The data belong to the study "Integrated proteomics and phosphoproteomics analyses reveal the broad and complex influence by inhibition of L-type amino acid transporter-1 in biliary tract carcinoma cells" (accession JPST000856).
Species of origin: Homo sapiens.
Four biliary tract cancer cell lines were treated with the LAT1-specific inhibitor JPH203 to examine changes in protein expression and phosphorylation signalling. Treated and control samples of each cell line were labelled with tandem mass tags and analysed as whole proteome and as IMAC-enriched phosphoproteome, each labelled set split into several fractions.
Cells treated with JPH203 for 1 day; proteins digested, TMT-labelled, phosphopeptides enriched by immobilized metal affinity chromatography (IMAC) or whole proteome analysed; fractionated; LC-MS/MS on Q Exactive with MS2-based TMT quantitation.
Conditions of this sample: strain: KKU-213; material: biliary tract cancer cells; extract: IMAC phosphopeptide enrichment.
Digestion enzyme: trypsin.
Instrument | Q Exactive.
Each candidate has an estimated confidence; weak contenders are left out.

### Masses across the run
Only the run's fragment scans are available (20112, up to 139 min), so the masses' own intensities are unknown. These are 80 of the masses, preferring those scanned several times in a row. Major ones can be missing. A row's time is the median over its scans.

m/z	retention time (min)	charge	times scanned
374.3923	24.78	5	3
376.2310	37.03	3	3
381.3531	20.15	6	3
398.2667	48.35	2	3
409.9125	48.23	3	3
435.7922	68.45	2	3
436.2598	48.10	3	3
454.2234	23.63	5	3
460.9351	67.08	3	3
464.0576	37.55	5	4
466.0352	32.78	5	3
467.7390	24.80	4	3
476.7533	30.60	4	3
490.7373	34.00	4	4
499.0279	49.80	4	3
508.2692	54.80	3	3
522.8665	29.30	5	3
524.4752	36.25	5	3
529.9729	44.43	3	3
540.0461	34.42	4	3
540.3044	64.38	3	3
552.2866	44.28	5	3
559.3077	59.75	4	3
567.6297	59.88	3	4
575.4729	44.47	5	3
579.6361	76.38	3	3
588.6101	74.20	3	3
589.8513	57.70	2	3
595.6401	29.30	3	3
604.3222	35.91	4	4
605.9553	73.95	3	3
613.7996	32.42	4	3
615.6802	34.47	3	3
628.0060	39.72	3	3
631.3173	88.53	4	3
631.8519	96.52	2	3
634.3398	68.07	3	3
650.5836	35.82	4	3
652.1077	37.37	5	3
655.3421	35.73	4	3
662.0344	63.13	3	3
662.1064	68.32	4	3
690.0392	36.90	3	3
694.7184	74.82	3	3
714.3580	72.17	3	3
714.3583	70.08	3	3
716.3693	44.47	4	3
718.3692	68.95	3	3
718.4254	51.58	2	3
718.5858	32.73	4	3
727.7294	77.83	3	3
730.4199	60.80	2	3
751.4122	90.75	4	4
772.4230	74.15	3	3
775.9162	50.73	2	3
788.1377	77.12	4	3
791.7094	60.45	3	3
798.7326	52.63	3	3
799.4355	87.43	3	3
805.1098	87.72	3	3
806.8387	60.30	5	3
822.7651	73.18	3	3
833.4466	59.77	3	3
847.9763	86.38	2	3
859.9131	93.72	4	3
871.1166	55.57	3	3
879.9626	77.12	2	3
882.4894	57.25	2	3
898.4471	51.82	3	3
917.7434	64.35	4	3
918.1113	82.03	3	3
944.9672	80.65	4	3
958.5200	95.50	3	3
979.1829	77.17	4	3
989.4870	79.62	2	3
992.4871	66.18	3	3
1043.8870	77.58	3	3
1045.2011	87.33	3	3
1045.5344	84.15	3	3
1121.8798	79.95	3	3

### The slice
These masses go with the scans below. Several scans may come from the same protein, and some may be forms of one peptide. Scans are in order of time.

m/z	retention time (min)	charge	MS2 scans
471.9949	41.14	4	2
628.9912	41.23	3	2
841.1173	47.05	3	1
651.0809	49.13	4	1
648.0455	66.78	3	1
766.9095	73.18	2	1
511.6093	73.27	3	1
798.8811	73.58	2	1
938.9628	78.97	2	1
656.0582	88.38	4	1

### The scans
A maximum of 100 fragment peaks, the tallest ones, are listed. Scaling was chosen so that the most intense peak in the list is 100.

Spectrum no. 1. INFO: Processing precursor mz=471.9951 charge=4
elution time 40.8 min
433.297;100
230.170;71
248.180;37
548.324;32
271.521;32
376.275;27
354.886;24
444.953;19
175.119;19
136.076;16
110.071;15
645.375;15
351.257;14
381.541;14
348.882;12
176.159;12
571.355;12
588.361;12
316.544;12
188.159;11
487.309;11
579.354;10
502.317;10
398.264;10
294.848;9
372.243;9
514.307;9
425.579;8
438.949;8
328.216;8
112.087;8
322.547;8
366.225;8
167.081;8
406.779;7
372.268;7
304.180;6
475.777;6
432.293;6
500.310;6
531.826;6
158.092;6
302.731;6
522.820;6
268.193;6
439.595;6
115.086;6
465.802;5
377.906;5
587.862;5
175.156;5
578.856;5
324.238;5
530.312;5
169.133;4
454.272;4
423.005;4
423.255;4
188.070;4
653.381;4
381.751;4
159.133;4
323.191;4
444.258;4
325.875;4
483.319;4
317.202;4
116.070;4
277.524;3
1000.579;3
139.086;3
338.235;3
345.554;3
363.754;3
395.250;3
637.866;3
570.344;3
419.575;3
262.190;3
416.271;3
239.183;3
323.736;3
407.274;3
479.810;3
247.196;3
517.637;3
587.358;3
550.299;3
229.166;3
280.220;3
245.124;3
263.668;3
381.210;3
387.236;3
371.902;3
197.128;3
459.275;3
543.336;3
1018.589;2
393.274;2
Proposed sequence: (tmt)-K(tmt)RS(ph)YS(ph)PDGK(tmt)
How sure: 75%
Close rivals: (tmt)-K(tmt)RS(ph)Y(ph)SPDGK(tmt) [10%]; (tmt)-K(tmt)RSY(ph)S(ph)PDGK(tmt) [10%]
The fragments leave the site open.
Labelled peaks, taking the likeliest candidate: imm. R-NH3 at 112.087 | imm. Y at 136.076 | tag ion at 230.170 | b_3+++ at 304.180 | y_4++ at 323.191 | b_2-NH3++ at 363.754 | b_2++ at 372.268 | y_1 at 376.275 | b_3-H3PO4++ at 406.779 | y_2-NH3 at 416.271 | y_2 at 433.297 | y_3-H2O at 530.312 | y_3 at 548.324 | y_4 at 645.375

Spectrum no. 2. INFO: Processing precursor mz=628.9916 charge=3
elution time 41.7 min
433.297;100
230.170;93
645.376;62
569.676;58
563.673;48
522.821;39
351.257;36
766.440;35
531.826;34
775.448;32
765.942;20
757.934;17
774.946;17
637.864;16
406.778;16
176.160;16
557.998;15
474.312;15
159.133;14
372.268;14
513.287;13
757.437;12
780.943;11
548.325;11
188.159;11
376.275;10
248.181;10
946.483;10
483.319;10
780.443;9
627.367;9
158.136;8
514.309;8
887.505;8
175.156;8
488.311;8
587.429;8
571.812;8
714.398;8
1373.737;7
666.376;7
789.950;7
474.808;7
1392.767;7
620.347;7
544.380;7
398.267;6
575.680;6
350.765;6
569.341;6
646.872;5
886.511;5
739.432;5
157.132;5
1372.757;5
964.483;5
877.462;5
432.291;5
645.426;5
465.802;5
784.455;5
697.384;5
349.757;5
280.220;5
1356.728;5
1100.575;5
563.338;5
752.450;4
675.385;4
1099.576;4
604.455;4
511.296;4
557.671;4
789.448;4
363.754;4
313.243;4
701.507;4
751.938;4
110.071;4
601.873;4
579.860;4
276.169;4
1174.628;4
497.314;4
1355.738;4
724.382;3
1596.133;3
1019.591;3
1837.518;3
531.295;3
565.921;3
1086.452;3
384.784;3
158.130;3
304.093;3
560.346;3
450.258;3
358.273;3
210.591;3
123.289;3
Proposed sequence: (tmt)-K(tmt)RS(ph)YS(ph)PDGK(tmt)
How sure: 99%
Close rivals: none in contention
Labelled peaks: tag ion at 230.170 | b_2-NH3++ at 363.754 | b_2++ at 372.268 | y_1 at 376.275 | b_3-H3PO4++ at 406.778 | y_2 at 433.297 | b_4-H3PO4++ at 488.311 | y_3-NH3 at 531.295 | y_3 at 548.325 | b_5-H3PO4++ at 571.812 | b_1 at 587.429 | y_4-H2O at 627.367 | y_4 at 645.376 | y_5-H3PO4 at 714.398 | y_6-H3PO4 at 877.462

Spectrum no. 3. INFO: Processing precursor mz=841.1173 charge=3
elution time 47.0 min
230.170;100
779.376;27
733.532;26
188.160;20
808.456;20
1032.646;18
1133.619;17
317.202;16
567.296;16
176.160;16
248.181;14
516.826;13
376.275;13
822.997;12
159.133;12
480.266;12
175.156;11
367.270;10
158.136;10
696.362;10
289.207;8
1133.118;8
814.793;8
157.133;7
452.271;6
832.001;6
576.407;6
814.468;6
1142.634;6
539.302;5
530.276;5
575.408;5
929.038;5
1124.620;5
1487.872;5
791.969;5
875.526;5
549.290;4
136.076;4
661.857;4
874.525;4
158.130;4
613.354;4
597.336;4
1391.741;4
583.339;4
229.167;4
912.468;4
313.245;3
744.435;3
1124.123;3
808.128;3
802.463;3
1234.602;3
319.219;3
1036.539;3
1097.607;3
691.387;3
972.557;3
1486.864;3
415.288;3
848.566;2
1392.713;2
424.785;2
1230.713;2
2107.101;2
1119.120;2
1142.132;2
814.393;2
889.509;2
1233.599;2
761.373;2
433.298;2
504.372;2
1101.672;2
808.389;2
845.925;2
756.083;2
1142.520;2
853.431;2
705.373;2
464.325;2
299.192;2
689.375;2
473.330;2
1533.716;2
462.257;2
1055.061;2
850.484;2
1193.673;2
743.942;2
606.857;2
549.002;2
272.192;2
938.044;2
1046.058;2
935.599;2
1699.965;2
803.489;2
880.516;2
Proposed sequence: (tmt)-SYSPDGK(tmt)ES(ph)PSDK(tmt)K(tmt)
How sure: 99%
Close rivals: none in contention
Labelled peaks: imm. Y at 136.076 | tag ion at 230.170 | a_1 at 289.207 | b_1 at 317.202 | y_2++ at 367.270 | y_1 at 376.275 | internal-GK(tmt) at 415.288 | y_3++ at 424.785 | a_2 at 452.271 | b_2-H2O at 462.257 | b_2 at 480.266 | y_5++ at 516.826 | a_3 at 539.302 | b_3-H2O at 549.290 | b_3 at 567.296 | b_7++ at 597.336 | b_8++ at 661.857 | b_9-H3PO4++ at 696.362 | y_2 at 733.532 | b_5-H2O at 761.373 | b_5 at 779.376 | precursor-H3PO4+++ at 808.456 | y_9-H3PO4++ at 822.997 | b_12-H3PO4++ at 845.925 | y_3 at 848.566 | y_10-H3PO4++ at 880.516 | y_11-H3PO4++ at 929.038 | y_4 at 935.599 | y_12-H3PO4++ at 972.557 | y_5 at 1032.646 | y_6-H3PO4 at 1101.672 | b_7 at 1193.673 | y_7-H3PO4 at 1230.713

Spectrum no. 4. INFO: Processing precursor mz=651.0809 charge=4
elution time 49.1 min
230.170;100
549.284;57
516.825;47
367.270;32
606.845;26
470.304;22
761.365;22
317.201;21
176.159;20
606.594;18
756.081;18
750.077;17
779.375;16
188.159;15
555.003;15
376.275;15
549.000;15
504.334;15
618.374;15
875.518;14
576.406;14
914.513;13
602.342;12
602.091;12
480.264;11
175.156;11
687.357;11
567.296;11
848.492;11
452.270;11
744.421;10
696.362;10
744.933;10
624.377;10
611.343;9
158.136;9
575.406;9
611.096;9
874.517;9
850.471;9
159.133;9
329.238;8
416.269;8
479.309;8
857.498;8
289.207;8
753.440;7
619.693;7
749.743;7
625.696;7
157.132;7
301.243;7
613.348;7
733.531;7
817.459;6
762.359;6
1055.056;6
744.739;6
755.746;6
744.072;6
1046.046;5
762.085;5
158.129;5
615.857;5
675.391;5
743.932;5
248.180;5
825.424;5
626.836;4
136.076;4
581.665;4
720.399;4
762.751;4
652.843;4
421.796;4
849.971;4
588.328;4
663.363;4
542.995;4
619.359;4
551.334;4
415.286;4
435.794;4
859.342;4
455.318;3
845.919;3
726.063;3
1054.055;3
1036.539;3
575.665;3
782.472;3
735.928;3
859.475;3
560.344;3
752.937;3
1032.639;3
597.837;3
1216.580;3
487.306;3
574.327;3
Relative to scan 3, the neutral mass is about 79.96 Da heavier. The peaks in common include scan 3's b_1, b_2, y_1, y_2, y_2++, y_5 and y_5++. Moved by the same mass: scan 3's b_5 to 859.342.
Proposed sequence: (tmt)-SYS(ph)PDGK(tmt)ES(ph)PSDK(tmt)K(tmt)
How sure: 99%
Close rivals: none in contention
Labelled peaks: imm. Y at 136.076 | tag ion at 230.170 | a_1 at 289.207 | b_1 at 317.201 | y_2++ at 367.270 | y_1 at 376.275 | y_3-NH3++ at 416.269 | a_2 at 452.270 | b_2 at 480.264 | y_5++ at 516.825 | b_3-H3PO4 at 549.284 | y_6-H3PO4++ at 551.334 | b_7-H3PO4++ at 588.328 | y_7-H3PO4++ at 615.857 | b_8-H3PO4++ at 652.843 | y_2 at 733.531 | b_5-H3PO4 at 761.365 | b_5 at 859.342 | y_5 at 1032.639

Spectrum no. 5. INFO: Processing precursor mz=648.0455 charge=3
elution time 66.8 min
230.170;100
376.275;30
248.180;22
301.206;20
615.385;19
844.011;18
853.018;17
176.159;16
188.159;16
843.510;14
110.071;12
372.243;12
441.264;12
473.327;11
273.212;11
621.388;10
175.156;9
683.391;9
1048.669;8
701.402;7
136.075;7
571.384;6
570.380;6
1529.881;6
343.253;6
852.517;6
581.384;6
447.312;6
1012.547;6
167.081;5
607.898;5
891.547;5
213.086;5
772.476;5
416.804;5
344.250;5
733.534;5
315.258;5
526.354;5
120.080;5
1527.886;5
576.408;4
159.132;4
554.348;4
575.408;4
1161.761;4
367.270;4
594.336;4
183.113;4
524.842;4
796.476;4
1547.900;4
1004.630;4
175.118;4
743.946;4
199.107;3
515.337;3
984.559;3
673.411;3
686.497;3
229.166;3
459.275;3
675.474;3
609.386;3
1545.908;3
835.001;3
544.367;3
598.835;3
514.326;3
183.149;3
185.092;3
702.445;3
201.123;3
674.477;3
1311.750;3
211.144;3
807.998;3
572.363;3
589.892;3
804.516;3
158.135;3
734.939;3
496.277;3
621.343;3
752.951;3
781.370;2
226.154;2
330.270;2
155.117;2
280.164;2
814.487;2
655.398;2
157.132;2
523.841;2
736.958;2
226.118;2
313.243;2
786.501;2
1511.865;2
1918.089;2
Proposed sequence: (tmt)-AAS(ph)LELSEVK(tmt)K(tmt)
How sure: 99%
Close rivals: none in contention
Labelled peaks: tag ion at 230.170 | a_1 at 273.212 | b_1 at 301.206 | a_2 at 344.250 | y_2++ at 367.270 | b_2 at 372.243 | y_1 at 376.275 | y_3++ at 416.804 | b_3-H3PO4 at 441.264 | y_5++ at 524.842 | b_4-H3PO4 at 554.348 | y_6++ at 581.384 | precursor-H3PO4+++ at 615.385 | internal-SEVK(tmt) at 673.411 | b_5-H3PO4 at 683.391 | y_8++ at 702.445 | y_2 at 733.534 | b_10-H3PO4++ at 734.939 | y_9-H3PO4++ at 736.958 | y_10-H3PO4++ at 772.476 | b_5 at 781.370 | b_6-H3PO4 at 796.476 | b_8-H3PO4 at 1012.547 | y_5 at 1048.669 | y_6 at 1161.761

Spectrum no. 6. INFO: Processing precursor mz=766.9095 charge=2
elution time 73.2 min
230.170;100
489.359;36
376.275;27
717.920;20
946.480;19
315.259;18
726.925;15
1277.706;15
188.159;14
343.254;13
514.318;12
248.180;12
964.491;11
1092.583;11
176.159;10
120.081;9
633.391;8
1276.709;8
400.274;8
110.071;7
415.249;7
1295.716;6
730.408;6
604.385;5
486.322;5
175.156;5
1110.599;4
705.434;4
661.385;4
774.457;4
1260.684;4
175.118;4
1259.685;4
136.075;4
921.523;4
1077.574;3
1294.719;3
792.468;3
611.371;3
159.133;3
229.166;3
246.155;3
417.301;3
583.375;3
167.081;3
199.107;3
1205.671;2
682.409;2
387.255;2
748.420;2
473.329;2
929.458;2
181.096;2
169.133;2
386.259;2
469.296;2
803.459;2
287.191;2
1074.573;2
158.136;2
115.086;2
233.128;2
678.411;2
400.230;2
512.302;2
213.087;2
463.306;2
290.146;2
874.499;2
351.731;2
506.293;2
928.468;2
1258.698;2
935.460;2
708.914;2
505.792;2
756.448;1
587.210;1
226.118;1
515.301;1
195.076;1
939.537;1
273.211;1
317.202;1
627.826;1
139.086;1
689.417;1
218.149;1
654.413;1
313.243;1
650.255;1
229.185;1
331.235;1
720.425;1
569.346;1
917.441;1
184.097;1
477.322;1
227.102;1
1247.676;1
Proposed sequence: (tmt)-IGNFS(ph)TDIK(tmt)
How sure: 90%
Close rivals: (tmt)-IGNFST(ph)DIK(tmt) [10%]
The fragments leave the site open.
Labelled peaks, taking the likeliest candidate: imm. F at 120.081 | tag ion at 230.170 | a_1 at 315.259 | b_1 at 343.254 | y_1 at 376.275 | b_2 at 400.274 | a_3 at 486.322 | y_2 at 489.359 | b_3 at 514.318 | y_3 at 604.385 | a_4 at 633.391 | b_4 at 661.385 | y_4 at 705.434 | precursor-H3PO4++ at 717.920 | b_5-H3PO4 at 730.408 | y_5-H3PO4 at 774.457 | y_6-H3PO4 at 921.523 | b_7-H3PO4 at 946.480 | y_8-H3PO4 at 1092.583

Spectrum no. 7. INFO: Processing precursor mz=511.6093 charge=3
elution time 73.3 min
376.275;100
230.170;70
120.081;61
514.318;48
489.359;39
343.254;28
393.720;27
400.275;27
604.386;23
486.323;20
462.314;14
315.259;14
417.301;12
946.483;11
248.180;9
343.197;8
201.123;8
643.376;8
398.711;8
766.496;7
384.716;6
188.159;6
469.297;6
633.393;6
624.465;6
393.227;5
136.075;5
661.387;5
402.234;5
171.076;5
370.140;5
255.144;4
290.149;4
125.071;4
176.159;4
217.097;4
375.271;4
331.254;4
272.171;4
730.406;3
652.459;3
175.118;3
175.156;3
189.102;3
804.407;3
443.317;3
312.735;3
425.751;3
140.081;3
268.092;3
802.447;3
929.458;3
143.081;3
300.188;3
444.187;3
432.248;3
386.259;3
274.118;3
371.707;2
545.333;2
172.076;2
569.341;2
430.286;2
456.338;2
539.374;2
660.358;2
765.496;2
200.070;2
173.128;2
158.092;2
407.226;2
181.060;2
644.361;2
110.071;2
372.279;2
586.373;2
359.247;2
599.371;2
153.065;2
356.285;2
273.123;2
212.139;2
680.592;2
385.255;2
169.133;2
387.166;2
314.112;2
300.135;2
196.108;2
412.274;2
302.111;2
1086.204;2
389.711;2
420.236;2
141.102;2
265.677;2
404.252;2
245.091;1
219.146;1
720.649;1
The same neutral mass as scan 6, in a different charge state and at about the same time. Recurring here: that scan's b_1, b_2, b_3, b_4, y_1, y_2 and y_3.
Proposed sequence: (tmt)-IGNFS(ph)TDIK(tmt)
How sure: 65%
Close rivals: (tmt)-IGNFST(ph)DIK(tmt) [35%]
The fragments leave the site open.
Labelled peaks, taking the likeliest candidate: imm. F at 120.081 | tag ion at 230.170 | a_1 at 315.259 | b_1 at 343.254 | y_1-NH3 at 359.247 | a_2 at 372.279 | y_1 at 376.275 | b_2 at 400.275 | a_3 at 486.323 | y_2 at 489.359 | b_3 at 514.318 | y_3-H2O at 586.373 | y_3 at 604.386 | a_4 at 633.393 | b_4-H2O at 643.376 | b_4-NH3 at 644.361 | b_4 at 661.387 | b_5-H3PO4 at 730.406 | b_7-H3PO4 at 946.483

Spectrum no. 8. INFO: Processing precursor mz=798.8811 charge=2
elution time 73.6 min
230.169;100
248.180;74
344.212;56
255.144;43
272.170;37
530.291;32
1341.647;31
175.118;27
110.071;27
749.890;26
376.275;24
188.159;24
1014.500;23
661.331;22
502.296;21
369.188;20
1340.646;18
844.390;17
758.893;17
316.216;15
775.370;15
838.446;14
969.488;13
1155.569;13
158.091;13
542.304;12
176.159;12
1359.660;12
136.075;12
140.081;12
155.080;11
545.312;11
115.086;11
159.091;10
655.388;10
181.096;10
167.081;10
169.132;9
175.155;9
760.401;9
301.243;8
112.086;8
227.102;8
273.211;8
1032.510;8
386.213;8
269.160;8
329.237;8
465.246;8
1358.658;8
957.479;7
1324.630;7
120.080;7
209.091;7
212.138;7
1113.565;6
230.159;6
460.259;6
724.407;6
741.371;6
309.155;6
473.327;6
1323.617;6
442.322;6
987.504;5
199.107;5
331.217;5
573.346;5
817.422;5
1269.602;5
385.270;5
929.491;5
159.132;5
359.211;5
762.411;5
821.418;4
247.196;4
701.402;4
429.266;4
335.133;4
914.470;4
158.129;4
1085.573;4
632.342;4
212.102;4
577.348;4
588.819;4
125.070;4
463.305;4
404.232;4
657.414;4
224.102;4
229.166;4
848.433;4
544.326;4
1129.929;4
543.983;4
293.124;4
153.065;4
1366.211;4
Proposed sequence: (tmt)-NWMNS(ph)LGVNPR
How sure: 99%
Close rivals: none in contention
Labelled peaks: imm. R-NH3 at 112.086 | y_1-NH3 at 158.091 | imm. W at 159.091 | y_1 at 175.118 | tag ion at 230.169 | y_2-NH3 at 255.144 | y_2 at 272.170 | a_1 at 316.216 | b_1 at 344.212 | y_3-NH3 at 369.188 | y_3 at 386.213 | a_2 at 502.296 | b_2 at 530.291 | y_5 at 542.304 | y_6 at 655.388 | b_3 at 661.331 | y_7-H3PO4 at 724.407 | precursor-H3PO4++ at 749.890 | b_4 at 775.370 | y_8-H3PO4 at 838.446 | b_5-H3PO4 at 844.390 | b_6-H3PO4 at 957.479 | y_9-H3PO4 at 969.488 | b_7-H3PO4 at 1014.500 | b_8-H3PO4 at 1113.565 | y_10-H3PO4 at 1155.569

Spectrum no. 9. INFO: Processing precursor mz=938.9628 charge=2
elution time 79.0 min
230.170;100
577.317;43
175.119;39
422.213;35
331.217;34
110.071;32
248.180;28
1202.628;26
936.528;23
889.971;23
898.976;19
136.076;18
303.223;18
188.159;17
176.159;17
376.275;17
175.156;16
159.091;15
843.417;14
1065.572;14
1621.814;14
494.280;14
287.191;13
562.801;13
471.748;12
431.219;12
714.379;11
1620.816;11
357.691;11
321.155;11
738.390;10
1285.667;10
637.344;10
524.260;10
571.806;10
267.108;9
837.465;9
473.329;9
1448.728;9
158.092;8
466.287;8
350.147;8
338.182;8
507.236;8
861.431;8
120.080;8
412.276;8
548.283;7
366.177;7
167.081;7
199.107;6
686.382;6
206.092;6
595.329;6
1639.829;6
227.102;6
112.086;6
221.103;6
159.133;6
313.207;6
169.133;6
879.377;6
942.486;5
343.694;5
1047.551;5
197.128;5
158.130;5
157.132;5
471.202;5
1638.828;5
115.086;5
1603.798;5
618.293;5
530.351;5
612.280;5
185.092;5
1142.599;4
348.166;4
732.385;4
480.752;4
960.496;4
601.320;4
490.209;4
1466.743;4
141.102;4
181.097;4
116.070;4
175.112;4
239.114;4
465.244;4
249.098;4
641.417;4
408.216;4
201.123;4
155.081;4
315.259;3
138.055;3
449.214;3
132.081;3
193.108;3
Proposed sequence: (tmt)-TYT(ph)HEVVTLWYR
How sure: 99%
Close rivals: none in contention
Labelled peaks: imm. H at 110.071 | imm. R-NH3 at 112.086 | imm. Y at 136.076 | y_1-NH3 at 158.092 | imm. W at 159.091 | y_1 at 175.119 | internal-VT at 201.123 | tag ion at 230.170 | internal-HE-CO at 239.114 | internal-HE-H2O at 249.098 | internal-HE at 267.108 | a_1 at 303.223 | y_2-NH3 at 321.155 | b_1 at 331.217 | y_2 at 338.182 | internal-HEV-H2O at 348.166 | internal-WY at 350.147 | internal-HEV at 366.177 | internal-HEVV at 465.244 | a_2 at 466.287 | b_6-H3PO4++ at 471.748 | b_2 at 494.280 | y_3-NH3 at 507.236 | y_3 at 524.260 | b_8-H3PO4++ at 571.806 | b_3-H3PO4 at 577.317 | y_4 at 637.344 | b_4-H3PO4 at 714.379 | y_5 at 738.390 | y_6 at 837.465 | b_5-H3PO4 at 843.417 | precursor-H3PO4++ at 889.971 | y_7 at 936.528 | b_6-H3PO4 at 942.486 | y_8-H2O at 1047.551 | y_8 at 1065.572 | b_8-H3PO4 at 1142.599 | y_9 at 1202.628 | y_10-H3PO4 at 1285.667 | y_11-H3PO4 at 1448.728

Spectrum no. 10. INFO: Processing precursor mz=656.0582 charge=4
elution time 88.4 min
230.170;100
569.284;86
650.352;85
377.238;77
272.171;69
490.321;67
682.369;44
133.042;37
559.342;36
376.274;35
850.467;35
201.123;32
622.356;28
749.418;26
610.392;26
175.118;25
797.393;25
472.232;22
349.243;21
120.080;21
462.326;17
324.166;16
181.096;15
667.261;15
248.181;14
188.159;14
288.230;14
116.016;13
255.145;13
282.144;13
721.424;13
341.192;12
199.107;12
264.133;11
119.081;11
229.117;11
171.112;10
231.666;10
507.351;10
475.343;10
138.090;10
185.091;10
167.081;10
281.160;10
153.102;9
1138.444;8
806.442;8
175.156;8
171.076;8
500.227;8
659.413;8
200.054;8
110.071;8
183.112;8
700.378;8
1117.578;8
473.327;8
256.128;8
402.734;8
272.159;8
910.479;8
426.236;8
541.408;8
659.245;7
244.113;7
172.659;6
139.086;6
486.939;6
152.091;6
Proposed sequence: (tmt)-FIC(cam)VTPTTC(cam)SNTIDLPMS(ph)PR selected as M+2
How sure: 65%
Close rivals: (tmt)-FIC(cam)VTPTTC(cam)SN(deam)TIDLPMS(ph)PR selected as M+1 [30%]
A deamidated peptide is hard to tell from a heavier isotope of the unmodified one.
Labelled peaks, taking the likeliest candidate: imm. F at 120.080 | imm. C(cam) at 133.042 | internal-TP-CO at 171.112 | y_1 at 175.118 | internal-TP-H2O at 181.096 | internal-VT-H2O at 183.112 | internal-TP at 199.107 | internal-VT at 201.123 | internal-ID at 229.117 | tag ion at 230.170 | y_2-NH3 at 255.145 | y_2 at 272.171 | y_3-H3PO4 at 341.192 | a_1 at 349.243 | b_1 at 377.238 | a_2 at 462.326 | y_4-H3PO4 at 472.232 | b_2 at 490.321 | y_5-H3PO4 at 569.284 | a_3 at 622.356 | b_3 at 650.352 | y_5 at 667.261 | y_6-H3PO4 at 682.369 | a_4 at 721.424 | b_4 at 749.418 | y_7-H3PO4 at 797.393 | b_5 at 850.467 | y_8-H3PO4 at 910.479

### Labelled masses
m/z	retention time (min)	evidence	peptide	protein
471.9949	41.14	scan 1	(tmt)-K(tmt)RS(ph)YS(ph)PDGK(tmt) (site uncertain)	MATR3
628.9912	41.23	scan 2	(tmt)-K(tmt)RS(ph)YS(ph)PDGK(tmt)	MATR3
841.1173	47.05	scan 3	(tmt)-SYSPDGK(tmt)ES(ph)PSDK(tmt)K(tmt)	MATR3
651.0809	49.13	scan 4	(tmt)-SYS(ph)PDGK(tmt)ES(ph)PSDK(tmt)K(tmt)	MATR3
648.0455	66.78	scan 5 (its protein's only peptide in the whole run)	(tmt)-AAS(ph)LELSEVK(tmt)K(tmt)	GOLGA3 (rests on one peptide)
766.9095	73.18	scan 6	(tmt)-IGNFS(ph)TDIK(tmt) (site uncertain)	LCP1
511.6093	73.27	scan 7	(tmt)-IGNFS(ph)TDIK(tmt) (site uncertain)	LCP1
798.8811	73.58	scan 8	(tmt)-NWMNS(ph)LGVNPR	LCP1
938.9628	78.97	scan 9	(tmt)-TYT(ph)HEVVTLWYR	CDK2 (or a close relative)
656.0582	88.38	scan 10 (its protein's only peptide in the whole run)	(tmt)-FIC(cam)VTPTTC(cam)SNTIDLPMS(ph)PR selected as M+2 (uncertain)	STAT3 (rests on one peptide)

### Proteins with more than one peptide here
- Scans 1, 2, 3 and 4: 2 peptides of Matrin-3 (MATR3, P43243). These scans cover residues 594-609 of its 847 residues.
- Scans 6, 7 and 8: 2 peptides of Plastin-2 (LCP1, P13796). These scans cover residues 286-294 and 402-412 of its 627 residues.